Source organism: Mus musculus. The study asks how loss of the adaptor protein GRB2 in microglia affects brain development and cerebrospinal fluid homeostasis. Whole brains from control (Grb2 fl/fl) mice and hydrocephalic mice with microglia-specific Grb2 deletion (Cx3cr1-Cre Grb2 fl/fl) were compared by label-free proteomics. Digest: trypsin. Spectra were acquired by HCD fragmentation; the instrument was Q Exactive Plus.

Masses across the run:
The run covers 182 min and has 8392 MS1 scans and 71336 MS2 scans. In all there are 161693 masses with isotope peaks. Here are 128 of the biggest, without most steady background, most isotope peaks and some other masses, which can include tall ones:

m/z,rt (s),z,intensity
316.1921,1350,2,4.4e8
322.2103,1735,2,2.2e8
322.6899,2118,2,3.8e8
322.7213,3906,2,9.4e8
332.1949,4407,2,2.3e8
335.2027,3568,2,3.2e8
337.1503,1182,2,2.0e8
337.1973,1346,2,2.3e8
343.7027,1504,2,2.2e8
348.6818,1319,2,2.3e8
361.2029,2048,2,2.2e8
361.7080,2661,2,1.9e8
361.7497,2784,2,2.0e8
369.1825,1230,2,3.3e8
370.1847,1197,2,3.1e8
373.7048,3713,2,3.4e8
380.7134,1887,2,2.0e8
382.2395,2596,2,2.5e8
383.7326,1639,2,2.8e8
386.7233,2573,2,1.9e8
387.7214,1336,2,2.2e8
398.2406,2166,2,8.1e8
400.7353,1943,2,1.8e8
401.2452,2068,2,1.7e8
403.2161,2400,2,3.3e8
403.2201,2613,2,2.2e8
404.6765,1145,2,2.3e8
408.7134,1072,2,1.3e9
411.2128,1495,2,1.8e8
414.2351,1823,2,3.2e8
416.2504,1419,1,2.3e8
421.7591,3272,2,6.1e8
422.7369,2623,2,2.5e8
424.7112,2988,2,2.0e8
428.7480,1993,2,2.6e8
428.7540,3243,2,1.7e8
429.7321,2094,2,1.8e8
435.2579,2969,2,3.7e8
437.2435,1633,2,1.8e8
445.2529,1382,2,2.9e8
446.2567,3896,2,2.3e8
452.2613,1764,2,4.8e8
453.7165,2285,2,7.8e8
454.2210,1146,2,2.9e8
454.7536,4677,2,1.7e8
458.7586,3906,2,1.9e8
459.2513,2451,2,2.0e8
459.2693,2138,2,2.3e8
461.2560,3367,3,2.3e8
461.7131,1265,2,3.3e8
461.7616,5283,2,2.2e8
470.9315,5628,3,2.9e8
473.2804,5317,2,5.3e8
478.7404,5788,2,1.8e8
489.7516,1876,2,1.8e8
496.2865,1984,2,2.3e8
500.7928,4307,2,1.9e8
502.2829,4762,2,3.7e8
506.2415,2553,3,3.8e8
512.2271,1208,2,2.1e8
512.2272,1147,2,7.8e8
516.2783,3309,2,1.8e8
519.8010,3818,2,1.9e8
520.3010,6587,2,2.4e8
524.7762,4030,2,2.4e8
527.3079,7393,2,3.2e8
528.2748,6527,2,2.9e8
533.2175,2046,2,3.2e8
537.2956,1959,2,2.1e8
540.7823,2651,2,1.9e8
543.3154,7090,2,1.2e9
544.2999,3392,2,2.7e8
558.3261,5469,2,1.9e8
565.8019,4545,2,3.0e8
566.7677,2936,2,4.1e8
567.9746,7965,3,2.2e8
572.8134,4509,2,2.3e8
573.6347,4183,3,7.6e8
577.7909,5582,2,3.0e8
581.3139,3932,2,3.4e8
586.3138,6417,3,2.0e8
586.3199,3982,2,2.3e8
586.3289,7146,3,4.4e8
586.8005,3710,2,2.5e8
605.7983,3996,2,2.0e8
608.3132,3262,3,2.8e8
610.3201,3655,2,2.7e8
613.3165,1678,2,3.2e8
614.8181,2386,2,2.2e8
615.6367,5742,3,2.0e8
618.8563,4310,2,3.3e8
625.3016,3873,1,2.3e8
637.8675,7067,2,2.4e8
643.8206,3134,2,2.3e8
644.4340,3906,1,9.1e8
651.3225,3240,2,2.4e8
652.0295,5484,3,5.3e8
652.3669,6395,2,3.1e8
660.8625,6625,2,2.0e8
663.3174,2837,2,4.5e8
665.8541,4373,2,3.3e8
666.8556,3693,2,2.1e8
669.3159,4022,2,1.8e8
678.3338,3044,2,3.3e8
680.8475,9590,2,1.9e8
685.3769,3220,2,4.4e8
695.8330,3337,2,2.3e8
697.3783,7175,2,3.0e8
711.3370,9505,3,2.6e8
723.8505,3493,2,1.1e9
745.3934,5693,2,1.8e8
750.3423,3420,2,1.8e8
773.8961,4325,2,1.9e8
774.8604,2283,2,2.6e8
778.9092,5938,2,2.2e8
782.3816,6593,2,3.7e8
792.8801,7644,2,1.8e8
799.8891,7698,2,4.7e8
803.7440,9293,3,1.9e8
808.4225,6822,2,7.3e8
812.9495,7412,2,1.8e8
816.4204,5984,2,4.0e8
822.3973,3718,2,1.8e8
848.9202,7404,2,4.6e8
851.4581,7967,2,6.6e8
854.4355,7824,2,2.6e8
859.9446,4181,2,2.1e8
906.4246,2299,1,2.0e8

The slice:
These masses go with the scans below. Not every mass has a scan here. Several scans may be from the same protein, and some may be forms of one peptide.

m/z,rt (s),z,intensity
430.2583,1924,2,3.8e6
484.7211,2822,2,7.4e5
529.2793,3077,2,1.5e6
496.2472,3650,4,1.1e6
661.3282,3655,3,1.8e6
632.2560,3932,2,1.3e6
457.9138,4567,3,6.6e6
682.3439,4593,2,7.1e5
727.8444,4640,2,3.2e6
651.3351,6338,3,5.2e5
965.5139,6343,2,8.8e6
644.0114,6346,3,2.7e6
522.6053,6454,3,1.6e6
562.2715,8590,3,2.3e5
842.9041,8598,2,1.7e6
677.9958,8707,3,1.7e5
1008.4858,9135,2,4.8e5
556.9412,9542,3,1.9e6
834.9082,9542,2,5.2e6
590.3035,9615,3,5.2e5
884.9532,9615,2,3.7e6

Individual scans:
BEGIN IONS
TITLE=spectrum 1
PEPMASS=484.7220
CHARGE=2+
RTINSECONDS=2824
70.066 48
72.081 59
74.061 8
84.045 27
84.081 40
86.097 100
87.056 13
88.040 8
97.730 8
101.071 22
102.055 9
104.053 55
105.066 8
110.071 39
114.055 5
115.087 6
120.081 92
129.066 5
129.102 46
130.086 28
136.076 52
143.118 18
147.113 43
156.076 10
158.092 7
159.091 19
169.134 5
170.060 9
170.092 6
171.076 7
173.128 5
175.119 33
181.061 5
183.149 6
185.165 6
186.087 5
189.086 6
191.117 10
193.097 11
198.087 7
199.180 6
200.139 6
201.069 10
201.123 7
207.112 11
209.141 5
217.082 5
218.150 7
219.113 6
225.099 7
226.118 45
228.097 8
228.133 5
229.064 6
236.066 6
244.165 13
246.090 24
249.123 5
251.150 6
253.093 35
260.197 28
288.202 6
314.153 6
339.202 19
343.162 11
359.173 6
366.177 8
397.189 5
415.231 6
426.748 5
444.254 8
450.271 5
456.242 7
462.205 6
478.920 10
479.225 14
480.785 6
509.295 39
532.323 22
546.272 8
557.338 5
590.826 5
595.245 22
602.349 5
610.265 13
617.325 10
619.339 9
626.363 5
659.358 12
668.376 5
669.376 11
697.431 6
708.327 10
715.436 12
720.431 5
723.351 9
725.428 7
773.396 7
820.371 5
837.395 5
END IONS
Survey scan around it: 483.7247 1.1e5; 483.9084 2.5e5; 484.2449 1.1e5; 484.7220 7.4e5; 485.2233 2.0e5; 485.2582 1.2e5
First choice: MNLMNM(ox)AK
Confidence: 98%
Peaks accounted for:
147.11: y1
218.15: y2
479.23: y4
610.27: y5
723.35: y6
837.40: y7
246.09: b2
359.17: b3
129.10: y1-H2O
130.09: y1-NH3
200.14: y2-H2O
201.12: y2-NH3
415.23: y4-CH4SO
462.21: y4-NH3
546.27: y5-CH4SO
659.36: y6-CH4SO
773.40: y7-CH4SO
820.37: y7-NH3
229.06: b2-NH3
84.08: immonium K-NH3
86.10: immonium L/I
87.06: immonium N
104.05: immonium M

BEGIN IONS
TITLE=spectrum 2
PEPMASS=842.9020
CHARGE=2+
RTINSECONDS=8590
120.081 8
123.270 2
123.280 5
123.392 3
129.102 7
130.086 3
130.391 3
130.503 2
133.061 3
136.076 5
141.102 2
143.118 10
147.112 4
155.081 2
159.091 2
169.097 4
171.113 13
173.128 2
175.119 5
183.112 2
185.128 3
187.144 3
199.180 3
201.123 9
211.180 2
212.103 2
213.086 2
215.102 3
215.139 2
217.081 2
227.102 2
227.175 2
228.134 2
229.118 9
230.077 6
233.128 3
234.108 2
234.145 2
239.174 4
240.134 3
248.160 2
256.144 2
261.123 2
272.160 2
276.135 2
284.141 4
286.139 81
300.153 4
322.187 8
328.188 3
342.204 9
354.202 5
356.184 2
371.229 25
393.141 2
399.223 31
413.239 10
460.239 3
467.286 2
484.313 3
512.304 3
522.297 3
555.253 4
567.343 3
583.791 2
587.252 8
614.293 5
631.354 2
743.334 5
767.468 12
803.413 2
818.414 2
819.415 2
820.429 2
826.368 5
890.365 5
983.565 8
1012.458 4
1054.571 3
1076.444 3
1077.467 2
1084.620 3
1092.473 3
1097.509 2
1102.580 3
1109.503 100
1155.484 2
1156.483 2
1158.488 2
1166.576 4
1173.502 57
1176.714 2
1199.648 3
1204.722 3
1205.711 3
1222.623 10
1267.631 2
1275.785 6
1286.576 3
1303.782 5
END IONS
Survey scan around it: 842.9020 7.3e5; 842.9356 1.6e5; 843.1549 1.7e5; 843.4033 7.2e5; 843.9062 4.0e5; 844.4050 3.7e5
First choice: AVDLIPWM(ox)EYEFR
Confidence: 99%
Peaks accounted for:
175.12: y1
322.19: y2
614.29: y4
743.33: y5
890.37: y6
1076.44: y7
1173.50: y8
587.25: y8++
1286.58: y9
171.11: b2
286.14: b3
399.22: b4
512.30: b5
826.37: y6-CH4SO
1109.50: y8-CH4SO
1155.48: y8-H2O
1156.48: y8-NH3
555.25: y8-CH4SO++
143.12: a2
371.23: a4
484.31: a5
328.19: internal-VDL
342.20: internal-DLI
120.08: immonium F
136.08: immonium Y
159.09: immonium W

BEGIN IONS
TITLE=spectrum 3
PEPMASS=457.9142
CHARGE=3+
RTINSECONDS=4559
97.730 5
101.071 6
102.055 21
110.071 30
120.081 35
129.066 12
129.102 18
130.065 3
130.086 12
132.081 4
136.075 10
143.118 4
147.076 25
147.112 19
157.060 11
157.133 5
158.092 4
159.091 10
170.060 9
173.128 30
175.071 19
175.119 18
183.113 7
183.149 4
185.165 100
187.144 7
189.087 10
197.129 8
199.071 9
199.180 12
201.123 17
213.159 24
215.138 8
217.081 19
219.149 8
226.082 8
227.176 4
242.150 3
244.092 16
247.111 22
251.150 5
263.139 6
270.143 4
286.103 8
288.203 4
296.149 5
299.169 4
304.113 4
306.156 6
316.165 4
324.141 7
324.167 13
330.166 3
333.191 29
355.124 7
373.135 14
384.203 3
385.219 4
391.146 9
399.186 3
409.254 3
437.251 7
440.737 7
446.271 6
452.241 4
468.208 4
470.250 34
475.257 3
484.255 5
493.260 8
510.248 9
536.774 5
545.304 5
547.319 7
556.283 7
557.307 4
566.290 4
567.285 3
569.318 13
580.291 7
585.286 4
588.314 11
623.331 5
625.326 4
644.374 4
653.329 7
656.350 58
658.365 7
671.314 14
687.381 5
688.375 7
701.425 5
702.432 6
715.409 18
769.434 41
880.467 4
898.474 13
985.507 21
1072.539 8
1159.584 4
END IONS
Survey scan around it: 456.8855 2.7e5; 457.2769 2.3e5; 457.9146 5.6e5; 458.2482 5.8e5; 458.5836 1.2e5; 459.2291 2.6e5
First choice: VLSSSEISVHWK
Confidence: 99%
Peaks accounted for:
147.11: y1
333.19: y2
470.25: y3
569.32: y4
656.35: y5
769.43: y6
385.22: y6++
898.47: y7
985.51: y8
493.26: y8++
1072.54: y9
536.77: y9++
580.29: y10++
213.16: b2
129.10: y1-H2O
130.09: y1-NH3
316.17: y2-NH3
880.47: y7-H2O
440.74: y7-H2O++
484.26: y8-H2O++
585.29: b6-H2O
185.17: a2
452.24: prec-NH3+++
147.08: internal-SS-CO
157.06: internal-SS-H2O
173.13: internal-LS-CO
175.07: internal-SS
183.11: internal-LS-H2O
189.09: internal-SE-CO
199.07: internal-SE-H2O
201.12: internal-LS
217.08: internal-SE
286.10: internal-SSE-H2O
304.11: internal-SSE
306.16: internal-SVH-H2O
324.17: internal-SVH
330.17: internal-SEI
391.15: internal-SSSE
437.25: internal-ISVH
510.25: internal-SVHW
102.06: immonium E
110.07: immonium H
159.09: immonium W

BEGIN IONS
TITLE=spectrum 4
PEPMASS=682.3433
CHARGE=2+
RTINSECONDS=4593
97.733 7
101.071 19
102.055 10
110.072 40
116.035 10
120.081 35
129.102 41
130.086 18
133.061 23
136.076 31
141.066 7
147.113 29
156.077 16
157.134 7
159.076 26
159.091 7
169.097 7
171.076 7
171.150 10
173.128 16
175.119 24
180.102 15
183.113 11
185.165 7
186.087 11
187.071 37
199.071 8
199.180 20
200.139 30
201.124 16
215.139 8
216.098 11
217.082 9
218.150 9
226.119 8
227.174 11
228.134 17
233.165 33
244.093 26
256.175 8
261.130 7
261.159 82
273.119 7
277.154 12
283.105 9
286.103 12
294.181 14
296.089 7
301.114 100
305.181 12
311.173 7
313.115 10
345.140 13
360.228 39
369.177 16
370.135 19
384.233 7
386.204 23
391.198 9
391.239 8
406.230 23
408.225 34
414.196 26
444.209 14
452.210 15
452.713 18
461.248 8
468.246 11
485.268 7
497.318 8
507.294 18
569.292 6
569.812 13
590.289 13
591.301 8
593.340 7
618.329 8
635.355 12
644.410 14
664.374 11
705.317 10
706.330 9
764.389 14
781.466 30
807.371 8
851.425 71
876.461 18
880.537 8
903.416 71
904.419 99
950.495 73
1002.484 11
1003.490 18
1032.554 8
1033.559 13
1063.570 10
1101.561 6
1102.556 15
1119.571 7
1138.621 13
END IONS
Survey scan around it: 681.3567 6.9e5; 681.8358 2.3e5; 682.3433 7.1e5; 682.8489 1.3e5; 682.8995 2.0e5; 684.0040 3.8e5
First choice: DANIVSEQVNFK
Confidence: 99%
Peaks accounted for:
147.11: y1
294.18: y2
408.23: y3
507.29: y4
635.36: y5
764.39: y6
851.43: y7
950.50: y8
1063.57: y9
187.07: b2
301.11: b3
414.20: b4
129.10: y1-H2O
130.09: y1-NH3
277.15: y2-NH3
391.20: y3-NH3
618.33: y5-NH3
283.11: b3-H2O
159.08: a2
273.12: a3
386.20: a4
345.14: internal-SEQ
444.21: internal-VSEQ
101.07: immonium Q
102.06: immonium E
120.08: immonium F
Likely also present: LFVVPTDESQAR, charge 2, m/z 681.36; its peaks: y1 175.12, b2 261.16, b3 360.23, y4 461.25, y5 590.29, y6 705.32, y8 903.42, y9 1002.48

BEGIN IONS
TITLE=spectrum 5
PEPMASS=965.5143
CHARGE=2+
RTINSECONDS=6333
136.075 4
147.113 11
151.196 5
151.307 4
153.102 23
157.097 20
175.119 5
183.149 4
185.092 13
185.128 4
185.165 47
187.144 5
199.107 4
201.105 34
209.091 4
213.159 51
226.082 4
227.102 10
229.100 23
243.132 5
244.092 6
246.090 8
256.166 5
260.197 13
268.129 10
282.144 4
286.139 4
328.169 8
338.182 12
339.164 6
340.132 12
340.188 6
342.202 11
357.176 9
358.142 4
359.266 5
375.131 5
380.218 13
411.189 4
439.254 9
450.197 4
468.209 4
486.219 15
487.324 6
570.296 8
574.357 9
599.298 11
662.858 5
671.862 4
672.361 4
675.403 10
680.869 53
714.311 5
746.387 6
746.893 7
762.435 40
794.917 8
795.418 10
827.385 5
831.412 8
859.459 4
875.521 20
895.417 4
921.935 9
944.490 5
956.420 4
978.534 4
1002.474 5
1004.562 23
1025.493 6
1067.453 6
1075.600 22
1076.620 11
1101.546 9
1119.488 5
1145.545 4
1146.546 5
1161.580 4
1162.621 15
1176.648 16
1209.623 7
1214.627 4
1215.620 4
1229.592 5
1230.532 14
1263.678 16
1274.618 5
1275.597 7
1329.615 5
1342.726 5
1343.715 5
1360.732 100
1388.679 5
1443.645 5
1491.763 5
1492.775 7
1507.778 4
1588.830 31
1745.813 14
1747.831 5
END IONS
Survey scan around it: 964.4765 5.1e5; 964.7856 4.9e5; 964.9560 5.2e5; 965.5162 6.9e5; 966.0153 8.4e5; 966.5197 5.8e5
First choice: VLEPMPSTAEISTSGAVLK
Confidence: 99%
Peaks accounted for:
147.11: y1
260.20: y2
359.27: y3
487.32: y5
574.36: y6
675.40: y7
762.44: y8
875.52: y9
1004.56: y10
1075.60: y11
1176.65: y12
1263.68: y13
1360.73: y14
680.87: y14++
1491.76: y15
746.39: y15++
1588.83: y16
794.92: y16++
213.16: b2
342.20: b3
439.25: b4
570.30: b5
1342.73: y14-H2O
1343.72: y14-NH3
671.86: y14-H2O++
672.36: y14-NH3++
185.17: a2
157.10: internal-PS-CO
185.09: internal-PS
199.11: internal-EP-CO
201.11: internal-PM-CO
209.09: internal-EP-H2O
227.10: internal-EP
229.10: internal-PM
243.13: internal-LE
268.13: internal-PST-H2O
286.14: internal-PST
340.13: internal-EPM-H2O
340.19: internal-LEP
357.18: internal-PSTA
358.14: internal-EPM
486.22: internal-PSTAE
746.89: y15++ isotope
795.42: y16++ isotope
1492.78: y15 isotope

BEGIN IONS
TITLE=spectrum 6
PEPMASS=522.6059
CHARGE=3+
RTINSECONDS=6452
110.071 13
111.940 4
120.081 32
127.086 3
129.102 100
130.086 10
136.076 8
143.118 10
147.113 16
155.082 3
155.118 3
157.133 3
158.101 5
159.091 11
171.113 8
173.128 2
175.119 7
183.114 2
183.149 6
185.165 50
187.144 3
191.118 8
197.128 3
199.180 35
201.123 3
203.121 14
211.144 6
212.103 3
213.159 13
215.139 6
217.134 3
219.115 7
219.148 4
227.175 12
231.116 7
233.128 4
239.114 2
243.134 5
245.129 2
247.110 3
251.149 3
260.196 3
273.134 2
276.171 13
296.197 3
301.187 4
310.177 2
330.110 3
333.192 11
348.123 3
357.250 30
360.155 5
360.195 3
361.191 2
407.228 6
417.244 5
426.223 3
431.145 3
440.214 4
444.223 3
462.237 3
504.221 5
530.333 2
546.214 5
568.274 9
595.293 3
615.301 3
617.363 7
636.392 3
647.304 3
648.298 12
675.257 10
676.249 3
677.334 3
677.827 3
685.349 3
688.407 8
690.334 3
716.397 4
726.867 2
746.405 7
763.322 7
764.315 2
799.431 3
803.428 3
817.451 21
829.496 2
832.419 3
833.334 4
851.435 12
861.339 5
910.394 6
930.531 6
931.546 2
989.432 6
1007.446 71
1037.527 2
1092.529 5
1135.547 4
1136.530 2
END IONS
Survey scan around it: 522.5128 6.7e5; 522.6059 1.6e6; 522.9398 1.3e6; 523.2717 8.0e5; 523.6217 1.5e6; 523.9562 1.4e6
First choice: IVAFKPFDGEEWK
Confidence: 99%
Peaks accounted for:
147.11: y1
333.19: y2
462.24: y3
648.30: y5
763.32: y6
910.39: y7
1007.45: y8
504.22: y8++
1135.55: y9
568.27: y9++
726.87: y12++
213.16: b2
129.10: y1-H2O
130.09: y1-NH3
444.22: y3-H2O
989.43: y8-H2O
185.17: a2
360.16: internal-PFD
675.26: internal-PFDGEE
120.08: immonium F
159.09: immonium W

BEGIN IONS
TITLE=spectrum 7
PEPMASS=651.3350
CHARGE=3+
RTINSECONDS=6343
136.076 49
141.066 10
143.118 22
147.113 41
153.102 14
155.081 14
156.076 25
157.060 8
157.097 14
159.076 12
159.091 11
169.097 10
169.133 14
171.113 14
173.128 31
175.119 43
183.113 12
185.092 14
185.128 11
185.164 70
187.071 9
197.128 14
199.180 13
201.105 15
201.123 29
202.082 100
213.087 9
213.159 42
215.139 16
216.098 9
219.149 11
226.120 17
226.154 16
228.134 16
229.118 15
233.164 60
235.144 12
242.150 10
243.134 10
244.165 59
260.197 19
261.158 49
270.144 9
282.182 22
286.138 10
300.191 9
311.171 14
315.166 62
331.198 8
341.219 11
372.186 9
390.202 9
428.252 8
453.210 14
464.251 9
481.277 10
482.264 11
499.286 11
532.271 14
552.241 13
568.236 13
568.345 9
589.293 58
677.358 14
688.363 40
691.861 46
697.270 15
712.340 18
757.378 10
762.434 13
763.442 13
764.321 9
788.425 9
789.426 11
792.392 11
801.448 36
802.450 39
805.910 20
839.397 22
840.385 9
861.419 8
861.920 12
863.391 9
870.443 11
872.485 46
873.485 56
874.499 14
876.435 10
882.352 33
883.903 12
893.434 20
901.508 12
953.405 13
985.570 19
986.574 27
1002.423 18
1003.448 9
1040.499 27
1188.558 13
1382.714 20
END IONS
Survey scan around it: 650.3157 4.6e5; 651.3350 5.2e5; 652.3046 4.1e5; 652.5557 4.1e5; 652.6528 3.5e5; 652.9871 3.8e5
First choice: VLEPMPSTAEISTSGAVLK, carrying a sodium ion in place of a proton (+21.982 Da) at an undetermined site
Confidence: 40%
Peaks accounted for:
147.11: y1
260.20: y2
244.17: y5++
762.43: y8
1382.71: y14
691.86: y14++
757.38: y15++
805.91: y16++
213.16: b2
861.42: y17-H2O++
861.92: y17-NH3++
185.16: a2

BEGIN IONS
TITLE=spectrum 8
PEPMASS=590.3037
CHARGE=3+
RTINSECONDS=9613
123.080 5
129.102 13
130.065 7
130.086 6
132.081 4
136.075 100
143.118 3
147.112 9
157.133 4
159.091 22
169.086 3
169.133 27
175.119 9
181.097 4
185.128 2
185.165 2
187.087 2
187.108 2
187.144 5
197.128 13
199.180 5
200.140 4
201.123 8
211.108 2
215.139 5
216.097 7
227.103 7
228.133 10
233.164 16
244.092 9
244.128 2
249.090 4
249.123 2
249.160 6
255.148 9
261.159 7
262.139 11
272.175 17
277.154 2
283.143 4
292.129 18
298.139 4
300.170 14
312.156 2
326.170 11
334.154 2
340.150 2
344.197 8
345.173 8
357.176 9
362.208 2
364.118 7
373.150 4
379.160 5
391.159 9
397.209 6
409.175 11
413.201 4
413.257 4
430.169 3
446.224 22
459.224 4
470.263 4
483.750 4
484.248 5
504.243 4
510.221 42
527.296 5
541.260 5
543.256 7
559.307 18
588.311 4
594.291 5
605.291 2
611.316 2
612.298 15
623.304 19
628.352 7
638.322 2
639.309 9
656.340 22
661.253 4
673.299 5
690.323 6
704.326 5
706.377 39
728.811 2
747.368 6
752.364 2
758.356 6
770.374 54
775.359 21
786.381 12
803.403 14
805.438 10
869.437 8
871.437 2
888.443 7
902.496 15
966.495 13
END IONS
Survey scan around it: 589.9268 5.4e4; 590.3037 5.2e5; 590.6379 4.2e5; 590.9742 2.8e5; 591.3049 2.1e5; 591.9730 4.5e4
First choice: WLLNEFPVFITM(ox)DK
Confidence: 99%
Peaks accounted for:
147.11: y1
262.14: y2
409.18: y3
510.22: y4
623.30: y5
312.16: y5++
770.37: y6
869.44: y7
966.50: y8
483.75: y8++
300.17: b2
413.26: b3
527.30: b4
656.34: b5
803.40: b6
129.10: y1-H2O
130.09: y1-NH3
244.13: y2-H2O
345.17: y3-CH4SO
391.16: y3-H2O
446.22: y4-CH4SO
559.31: y5-CH4SO
605.29: y5-H2O
706.38: y6-CH4SO
752.36: y6-H2O
805.44: y7-CH4SO
902.50: y8-CH4SO
638.32: b5-H2O
639.31: b5-NH3
786.38: b6-NH3
272.18: a2
344.20: internal-FPV
357.18: internal-LNE
362.21: internal-FIT
364.12: internal-TM(ox)D
470.26: internal-LLNE
504.24: internal-LNEF
159.09: immonium W

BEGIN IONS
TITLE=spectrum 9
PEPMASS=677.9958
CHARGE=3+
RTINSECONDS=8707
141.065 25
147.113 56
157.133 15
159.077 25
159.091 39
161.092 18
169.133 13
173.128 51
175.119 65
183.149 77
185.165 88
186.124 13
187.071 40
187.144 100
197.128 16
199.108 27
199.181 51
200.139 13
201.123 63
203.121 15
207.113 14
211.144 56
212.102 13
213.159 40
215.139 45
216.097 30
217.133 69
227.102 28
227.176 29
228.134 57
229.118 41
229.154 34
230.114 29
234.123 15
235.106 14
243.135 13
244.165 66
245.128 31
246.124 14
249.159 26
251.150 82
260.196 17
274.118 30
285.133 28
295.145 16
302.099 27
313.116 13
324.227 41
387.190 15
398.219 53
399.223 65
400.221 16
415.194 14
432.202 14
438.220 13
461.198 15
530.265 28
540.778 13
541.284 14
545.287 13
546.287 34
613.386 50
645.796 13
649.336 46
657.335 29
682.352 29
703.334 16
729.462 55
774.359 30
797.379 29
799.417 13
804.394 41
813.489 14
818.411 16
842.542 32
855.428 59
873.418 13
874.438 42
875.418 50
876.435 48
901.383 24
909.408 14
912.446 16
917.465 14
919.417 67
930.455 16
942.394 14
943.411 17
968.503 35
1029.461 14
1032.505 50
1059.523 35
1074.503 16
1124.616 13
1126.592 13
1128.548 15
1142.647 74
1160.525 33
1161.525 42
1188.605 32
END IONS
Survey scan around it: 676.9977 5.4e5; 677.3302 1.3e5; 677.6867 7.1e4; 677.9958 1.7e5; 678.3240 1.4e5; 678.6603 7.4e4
First choice: GEDLDSQVGVIDFSM(ox)YLK
Confidence: 90%
Peaks accounted for:
147.11: y1
260.20: y2
657.34: y5
804.39: y6
919.42: y7
1032.51: y8
1188.61: y10
187.07: b2
302.10: b3
901.38: b9
855.43: y7-CH4SO
968.50: y8-CH4SO
159.08: a2

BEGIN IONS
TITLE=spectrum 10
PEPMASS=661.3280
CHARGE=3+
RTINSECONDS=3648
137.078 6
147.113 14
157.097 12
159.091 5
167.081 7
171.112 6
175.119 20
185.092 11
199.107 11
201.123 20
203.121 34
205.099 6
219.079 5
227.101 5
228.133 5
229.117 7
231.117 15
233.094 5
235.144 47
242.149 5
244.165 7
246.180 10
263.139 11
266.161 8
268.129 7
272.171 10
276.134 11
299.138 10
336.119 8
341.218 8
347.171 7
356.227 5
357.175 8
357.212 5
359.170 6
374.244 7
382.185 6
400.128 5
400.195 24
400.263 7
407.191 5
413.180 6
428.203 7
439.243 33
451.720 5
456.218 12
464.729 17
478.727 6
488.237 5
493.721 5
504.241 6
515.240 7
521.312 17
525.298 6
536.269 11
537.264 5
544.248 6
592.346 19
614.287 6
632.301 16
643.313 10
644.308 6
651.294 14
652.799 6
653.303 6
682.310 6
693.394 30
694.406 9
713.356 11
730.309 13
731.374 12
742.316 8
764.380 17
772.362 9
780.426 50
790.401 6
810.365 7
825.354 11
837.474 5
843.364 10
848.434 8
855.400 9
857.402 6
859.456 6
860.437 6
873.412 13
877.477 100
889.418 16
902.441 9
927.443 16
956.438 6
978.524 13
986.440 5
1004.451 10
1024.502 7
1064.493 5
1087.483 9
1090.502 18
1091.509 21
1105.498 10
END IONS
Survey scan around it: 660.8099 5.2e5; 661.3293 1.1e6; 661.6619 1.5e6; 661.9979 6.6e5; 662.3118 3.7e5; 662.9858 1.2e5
First choice: YVHKDETMTPSTAFQVK
Confidence: 99%
Peaks accounted for:
147.11: y1
246.18: y2
374.24: y3
521.31: y4
592.35: y5
693.39: y6
780.43: y7
877.48: y8
439.24: y8++
978.52: y9
263.14: b2
400.20: b3
643.31: b5
772.36: b6
873.41: b7
1004.45: b8
1105.50: b9
356.23: y3-H2O
357.21: y3-NH3
382.19: b3-H2O
855.40: b7-H2O
428.20: b7-H2O++
986.44: b8-H2O
493.72: b8-H2O++
1087.48: b9-H2O
544.25: b9-H2O++
235.14: a2
157.10: internal-PS-CO
167.08: internal-PS-H2O
171.11: internal-TP-CO
185.09: internal-PS
199.11: internal-TP
205.10: internal-TM-CO
228.13: internal-QV
233.09: internal-TM
266.16: internal-HK
276.13: internal-FQ
347.17: internal-AFQ
357.18: internal-PSTA
407.19: internal-STAF
504.24: internal-PSTAF
632.30: internal-PSTAFQ

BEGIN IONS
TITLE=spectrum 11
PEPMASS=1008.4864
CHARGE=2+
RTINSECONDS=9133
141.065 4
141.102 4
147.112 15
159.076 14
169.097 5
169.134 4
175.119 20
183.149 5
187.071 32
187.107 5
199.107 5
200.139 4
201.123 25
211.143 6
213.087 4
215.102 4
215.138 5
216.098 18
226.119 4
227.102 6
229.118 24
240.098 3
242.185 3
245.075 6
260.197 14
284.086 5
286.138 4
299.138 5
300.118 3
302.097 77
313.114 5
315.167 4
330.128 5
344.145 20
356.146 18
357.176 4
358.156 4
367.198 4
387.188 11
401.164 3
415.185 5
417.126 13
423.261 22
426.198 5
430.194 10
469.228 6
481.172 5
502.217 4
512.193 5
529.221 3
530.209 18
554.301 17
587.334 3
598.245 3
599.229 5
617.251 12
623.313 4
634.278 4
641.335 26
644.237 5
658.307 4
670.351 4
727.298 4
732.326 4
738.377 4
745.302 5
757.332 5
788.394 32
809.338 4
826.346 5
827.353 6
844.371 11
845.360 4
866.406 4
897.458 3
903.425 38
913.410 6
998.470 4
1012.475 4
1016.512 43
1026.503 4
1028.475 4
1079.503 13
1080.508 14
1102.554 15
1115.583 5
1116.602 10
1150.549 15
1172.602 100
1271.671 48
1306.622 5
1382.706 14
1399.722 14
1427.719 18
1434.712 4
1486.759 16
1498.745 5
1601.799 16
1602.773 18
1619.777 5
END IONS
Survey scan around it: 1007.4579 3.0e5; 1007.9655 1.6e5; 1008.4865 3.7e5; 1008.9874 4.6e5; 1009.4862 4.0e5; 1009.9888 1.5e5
Relative to scan 9, the neutral mass is about 16.01 Da lighter. Shared peaks include scan 9's b2, b3, y1 and y2. Moved by the same mass: scan 9's y5 to 641.34, y6 to 788.39, y7 to 903.43, y8 to 1016.51, y10 to 1172.60.
First choice: GEDLDSQVGVIDFSMYLK
Confidence: 99%
Peaks accounted for:
147.11: y1
260.20: y2
423.26: y3
554.30: y4
641.34: y5
788.39: y6
903.43: y7
1016.51: y8
1115.58: y9
1172.60: y10
1271.67: y11
1399.72: y12
1486.76: y13
1601.80: y14
187.07: b2
302.10: b3
415.19: b4
530.21: b5
617.25: b6
745.30: b7
844.37: b8
242.19: y2-H2O
623.31: y5-H2O
1382.71: y12-NH3
284.09: b3-H2O
512.19: b5-H2O
599.23: b6-H2O
727.30: b7-H2O
826.35: b8-H2O
827.35: b8-NH3
159.08: a2
387.19: a4
502.22: a5
201.12: internal-DL-CO
216.10: internal-SQ
229.12: internal-DL
245.08: internal-ED
315.17: internal-SQV
344.15: internal-DLD
430.19: internal-DSQV
481.17: internal-DFSM

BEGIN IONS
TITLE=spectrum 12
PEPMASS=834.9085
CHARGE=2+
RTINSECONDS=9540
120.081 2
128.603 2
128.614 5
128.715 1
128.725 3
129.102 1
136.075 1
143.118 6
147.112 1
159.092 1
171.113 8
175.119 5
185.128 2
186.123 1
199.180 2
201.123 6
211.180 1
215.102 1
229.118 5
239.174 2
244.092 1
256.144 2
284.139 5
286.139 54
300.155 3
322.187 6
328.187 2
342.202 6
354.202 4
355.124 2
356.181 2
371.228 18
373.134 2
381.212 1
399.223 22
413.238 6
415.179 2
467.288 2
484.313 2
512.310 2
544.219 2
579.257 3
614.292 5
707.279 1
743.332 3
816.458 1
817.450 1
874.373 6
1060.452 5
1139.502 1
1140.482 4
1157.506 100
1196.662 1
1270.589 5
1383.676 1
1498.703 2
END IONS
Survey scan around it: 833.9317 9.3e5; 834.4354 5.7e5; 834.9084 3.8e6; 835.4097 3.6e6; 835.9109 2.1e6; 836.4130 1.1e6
Against scan 2, the neutral mass is about 15.99 Da lighter. Recurring here: scan 2's b2, b3, b4, b5, y1, y2, y4 and y5. Moved by the same mass, divided by the ion's charge: scan 2's y6 to 874.37, y7 to 1060.45, y8 to 1157.51, y8++ to 579.26, y9 to 1270.59.
First choice: AVDLIPWMEYEFR
Confidence: 99%
Peaks accounted for:
175.12: y1
322.19: y2
614.29: y4
743.33: y5
874.37: y6
1060.45: y7
1157.51: y8
579.26: y8++
1270.59: y9
1383.68: y10
1498.70: y11
171.11: b2
286.14: b3
399.22: b4
512.31: b5
1139.50: y8-H2O
1140.48: y8-NH3
381.21: b4-H2O
143.12: a2
371.23: a4
484.31: a5
201.12: internal-DL-CO
215.10: internal-VD
229.12: internal-DL
256.14: internal-PW-CO
284.14: internal-PW
328.19: internal-VDL
342.20: internal-DLI
415.18: internal-PWM
544.22: internal-PWME
707.28: internal-PWMEY
120.08: immonium F
136.08: immonium Y
159.09: immonium W

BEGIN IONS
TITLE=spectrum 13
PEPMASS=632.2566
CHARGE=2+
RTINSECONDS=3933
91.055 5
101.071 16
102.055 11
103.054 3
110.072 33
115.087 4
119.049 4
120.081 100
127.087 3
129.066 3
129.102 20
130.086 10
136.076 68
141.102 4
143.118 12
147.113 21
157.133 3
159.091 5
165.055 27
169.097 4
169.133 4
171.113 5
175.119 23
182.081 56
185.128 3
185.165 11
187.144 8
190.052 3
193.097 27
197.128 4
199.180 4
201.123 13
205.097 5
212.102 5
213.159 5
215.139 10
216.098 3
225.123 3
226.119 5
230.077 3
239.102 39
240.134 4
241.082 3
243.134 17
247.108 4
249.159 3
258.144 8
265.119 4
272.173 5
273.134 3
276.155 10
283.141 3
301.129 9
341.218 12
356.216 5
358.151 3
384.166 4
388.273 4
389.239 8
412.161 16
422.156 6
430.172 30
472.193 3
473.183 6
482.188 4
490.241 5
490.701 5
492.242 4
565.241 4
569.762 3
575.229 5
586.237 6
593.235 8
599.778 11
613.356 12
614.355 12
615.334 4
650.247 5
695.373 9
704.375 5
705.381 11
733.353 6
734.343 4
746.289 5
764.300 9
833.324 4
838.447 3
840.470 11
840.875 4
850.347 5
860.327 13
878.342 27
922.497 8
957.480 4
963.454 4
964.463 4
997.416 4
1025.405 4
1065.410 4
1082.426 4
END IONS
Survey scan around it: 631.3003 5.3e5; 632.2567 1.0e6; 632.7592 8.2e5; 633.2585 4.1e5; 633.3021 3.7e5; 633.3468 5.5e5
First choice: EYHYGNNFGY
Confidence: 99%
Peaks accounted for:
182.08: y1
239.10: y2
430.17: b3
593.24: b4
764.30: b6
878.34: b7
1025.41: b8
1082.43: b9
412.16: b3-H2O
575.23: b4-H2O
746.29: b6-H2O
860.33: b7-H2O
1065.41: b9-NH3
102.06: a1
265.12: a2
565.24: a4
850.35: a7
997.42: a8
205.10: internal-FG
273.13: internal-YH-CO
301.13: internal-YH
358.15: internal-HYG
472.19: internal-HYGN
110.07: immonium H
120.08: immonium F
136.08: immonium Y

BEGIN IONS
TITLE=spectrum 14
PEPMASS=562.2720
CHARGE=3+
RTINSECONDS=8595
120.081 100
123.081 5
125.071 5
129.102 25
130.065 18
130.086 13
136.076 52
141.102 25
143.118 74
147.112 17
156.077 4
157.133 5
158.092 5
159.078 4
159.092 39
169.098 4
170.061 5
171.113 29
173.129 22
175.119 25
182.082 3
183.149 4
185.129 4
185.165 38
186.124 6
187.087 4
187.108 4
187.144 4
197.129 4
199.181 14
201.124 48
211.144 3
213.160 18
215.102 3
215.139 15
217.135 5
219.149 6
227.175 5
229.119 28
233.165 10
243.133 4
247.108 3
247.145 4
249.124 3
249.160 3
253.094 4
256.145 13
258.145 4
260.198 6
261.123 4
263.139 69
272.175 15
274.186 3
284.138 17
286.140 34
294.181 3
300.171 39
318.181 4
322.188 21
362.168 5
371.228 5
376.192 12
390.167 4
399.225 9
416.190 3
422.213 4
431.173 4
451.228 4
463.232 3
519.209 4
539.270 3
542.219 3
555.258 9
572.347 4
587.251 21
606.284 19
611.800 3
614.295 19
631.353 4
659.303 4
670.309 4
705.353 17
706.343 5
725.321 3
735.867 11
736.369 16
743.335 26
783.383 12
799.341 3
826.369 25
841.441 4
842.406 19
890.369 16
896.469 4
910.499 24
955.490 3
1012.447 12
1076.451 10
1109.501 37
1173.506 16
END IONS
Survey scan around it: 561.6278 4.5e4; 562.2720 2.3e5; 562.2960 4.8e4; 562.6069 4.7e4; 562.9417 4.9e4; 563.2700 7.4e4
The same neutral mass as scan 2, in a different charge state and at about the same time. Shared peaks include scan 2's y1, y2, y4, y5, y6, y7, y8 and y8++.
First choice: AVDLIPWM(ox)EYEFR
Confidence: 99%
Peaks accounted for:
175.12: y1
322.19: y2
451.23: y3
614.30: y4
743.34: y5
890.37: y6
1076.45: y7
1173.51: y8
587.25: y8++
171.11: b2
286.14: b3
399.23: b4
158.09: y1-NH3
725.32: y5-H2O
826.37: y6-CH4SO
1012.45: y7-CH4SO
1109.50: y8-CH4SO
555.26: y8-CH4SO++
143.12: a2
258.15: a3
371.23: a4
431.17: internal-PWM(ox)
120.08: immonium F
136.08: immonium Y
159.09: immonium W

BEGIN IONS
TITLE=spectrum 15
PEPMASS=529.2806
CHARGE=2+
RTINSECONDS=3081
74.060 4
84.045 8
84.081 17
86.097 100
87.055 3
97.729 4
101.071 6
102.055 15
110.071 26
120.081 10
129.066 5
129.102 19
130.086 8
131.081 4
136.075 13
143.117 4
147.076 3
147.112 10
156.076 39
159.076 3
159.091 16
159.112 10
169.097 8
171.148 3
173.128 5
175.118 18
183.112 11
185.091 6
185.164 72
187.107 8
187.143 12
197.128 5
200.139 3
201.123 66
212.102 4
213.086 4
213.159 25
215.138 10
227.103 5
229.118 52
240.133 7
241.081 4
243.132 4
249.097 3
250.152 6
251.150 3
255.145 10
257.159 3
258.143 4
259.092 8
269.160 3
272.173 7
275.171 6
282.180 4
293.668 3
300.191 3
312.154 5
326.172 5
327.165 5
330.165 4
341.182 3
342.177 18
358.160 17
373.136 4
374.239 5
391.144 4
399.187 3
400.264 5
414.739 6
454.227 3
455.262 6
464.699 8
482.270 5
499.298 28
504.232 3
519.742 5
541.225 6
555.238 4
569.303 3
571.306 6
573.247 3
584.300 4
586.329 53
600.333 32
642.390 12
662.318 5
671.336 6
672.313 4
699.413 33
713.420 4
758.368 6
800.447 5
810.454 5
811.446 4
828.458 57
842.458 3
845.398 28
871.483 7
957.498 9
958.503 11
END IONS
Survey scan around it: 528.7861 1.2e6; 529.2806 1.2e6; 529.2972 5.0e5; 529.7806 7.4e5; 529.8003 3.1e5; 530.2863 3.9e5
Compared with scan 3, this peptide measures about 314.17 Da lighter. Shared peaks include scan 3's b2. Moved by the same mass: scan 3's y3 to 156.08 (y1 here), y4 to 255.15 (y2 here), y5 to 342.18 (y3 here), y6 to 455.26 (y4 here), y7 to 584.30 (y5 here).
First choice: VLSSSEISVH
Confidence: 99%
Peaks accounted for:
156.08: y1
255.15: y2
342.18: y3
455.26: y4
584.30: y5
671.34: y6
758.37: y7
845.40: y8
213.16: b2
300.19: b3
327.17: y6-H2O++
282.18: b3-H2O
185.16: a2
312.15: internal-SEI-H2O
330.17: internal-SEI
391.14: internal-SSSE
84.05: immonium E-H2O
86.10: immonium L/I
102.06: immonium E
110.07: immonium H

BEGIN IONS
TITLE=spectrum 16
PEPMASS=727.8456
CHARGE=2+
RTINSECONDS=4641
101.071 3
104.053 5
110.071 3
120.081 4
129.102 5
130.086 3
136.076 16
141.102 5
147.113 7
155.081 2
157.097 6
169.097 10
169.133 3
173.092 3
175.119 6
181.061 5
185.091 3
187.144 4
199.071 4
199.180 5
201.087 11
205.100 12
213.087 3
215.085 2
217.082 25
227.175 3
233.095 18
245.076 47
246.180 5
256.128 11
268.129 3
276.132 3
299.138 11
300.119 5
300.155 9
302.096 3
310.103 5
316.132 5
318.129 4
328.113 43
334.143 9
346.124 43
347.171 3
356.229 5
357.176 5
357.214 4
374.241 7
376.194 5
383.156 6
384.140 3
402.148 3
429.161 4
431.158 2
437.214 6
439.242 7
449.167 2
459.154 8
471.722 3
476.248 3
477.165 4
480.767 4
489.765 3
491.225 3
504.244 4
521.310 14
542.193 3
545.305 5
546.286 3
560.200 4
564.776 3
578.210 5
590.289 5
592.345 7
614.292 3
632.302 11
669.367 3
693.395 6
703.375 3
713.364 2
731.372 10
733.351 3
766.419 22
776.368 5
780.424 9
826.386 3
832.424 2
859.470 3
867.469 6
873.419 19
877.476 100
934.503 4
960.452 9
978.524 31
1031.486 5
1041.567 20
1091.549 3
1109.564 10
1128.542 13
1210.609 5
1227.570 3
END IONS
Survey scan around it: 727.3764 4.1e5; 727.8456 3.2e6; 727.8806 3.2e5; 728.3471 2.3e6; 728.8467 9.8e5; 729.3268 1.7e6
Against scan 10, the neutral mass is about 527.29 Da lighter. Shared peaks include that scan's y3, y4, y5, y6, y7, y8, y8++ and y9. Shifted by that mass: that scan's b6 to 245.08 (b2 here), b7 to 346.12 (b3 here), b8 to 477.17 (b4 here), b9 to 578.21 (b5 here).
First choice: DETMTPSTAFQVK
Confidence: 99%
Peaks accounted for:
147.11: y1
246.18: y2
374.24: y3
521.31: y4
592.35: y5
693.40: y6
780.42: y7
877.48: y8
439.24: y8++
978.52: y9
489.77: y9++
1109.56: y10
1210.61: y11
245.08: b2
346.12: b3
477.17: b4
578.21: b5
129.10: y1-H2O
130.09: y1-NH3
356.23: y3-H2O
357.21: y3-NH3
859.47: y8-H2O
1091.55: y10-H2O
546.29: y10-H2O++
328.11: b3-H2O
459.15: b4-H2O
560.20: b5-H2O
217.08: a2
318.13: a3
449.17: a4
155.08: internal-TA-H2O
157.10: internal-PS-CO
173.09: internal-TA
185.09: internal-PS
205.10: internal-TM-CO
215.09: internal-TM-H2O
233.10: internal-TM
276.13: internal-FQ
316.13: internal-TMT-H2O
334.14: internal-TMT
347.17: internal-AFQ
357.18: internal-PSTA
504.24: internal-PSTAF
632.30: internal-PSTAFQ
101.07: immonium Q
104.05: immonium M
120.08: immonium F

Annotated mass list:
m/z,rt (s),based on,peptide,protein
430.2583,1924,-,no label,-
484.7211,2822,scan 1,MNLMNM(ox)AK,Rufy3
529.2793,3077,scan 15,VLSSSEISVH,Cntn1
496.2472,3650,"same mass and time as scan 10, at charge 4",YVHKDETMTPSTAFQVK,Cntn1
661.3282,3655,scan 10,YVHKDETMTPSTAFQVK,Cntn1
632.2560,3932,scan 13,EYHYGNNFGY,Cntn1
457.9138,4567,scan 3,VLSSSEISVHWK,Cntn1
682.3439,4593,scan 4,DANIVSEQVNFK,Camsap1
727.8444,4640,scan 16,DETMTPSTAFQVK,Cntn1
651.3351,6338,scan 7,VLEPMPSTAEISTSGAVLK with a sodium ion in place of a proton (+21.982 Da); the site is not settled (only a guess),"Cntn1, if the peptide is right"
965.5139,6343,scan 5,VLEPMPSTAEISTSGAVLK,Cntn1
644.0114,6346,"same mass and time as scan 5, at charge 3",VLEPMPSTAEISTSGAVLK,Cntn1
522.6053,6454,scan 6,IVAFKPFDGEEWK,Cntn1
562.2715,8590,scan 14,AVDLIPWM(ox)EYEFR,Cntn1
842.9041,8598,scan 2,AVDLIPWM(ox)EYEFR,Cntn1
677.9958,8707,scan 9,GEDLDSQVGVIDFSM(ox)YLK,Rufy3 (or a close relative)
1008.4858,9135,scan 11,GEDLDSQVGVIDFSMYLK,Rufy3 (or a close relative)
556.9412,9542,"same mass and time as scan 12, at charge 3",AVDLIPWMEYEFR,Cntn1
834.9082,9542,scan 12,AVDLIPWMEYEFR,Cntn1
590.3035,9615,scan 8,WLLNEFPVFITM(ox)DK,Cntn1
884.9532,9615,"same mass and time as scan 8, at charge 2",WLLNEFPVFITM(ox)DK,Cntn1

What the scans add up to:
- Scans 1, 9 and 11: 2 peptides of Protein RUFY3 (Rufy3, Q9D394). These scans cover residues 70-77 and 226-243 of its 469 residues. 1 of the peptides could also come from a close relative.
- Scans 2, 3, 5, 6, 8, 10, 12, 13, 14, 15 and 16: 9 peptides of Contactin-1 (Cntn1, P12960). These scans cover residues 172-185, 278-296, 670-682, 735-757, 769-785 and 821-832 of its 1020 residues. Scan 7 may belong here too.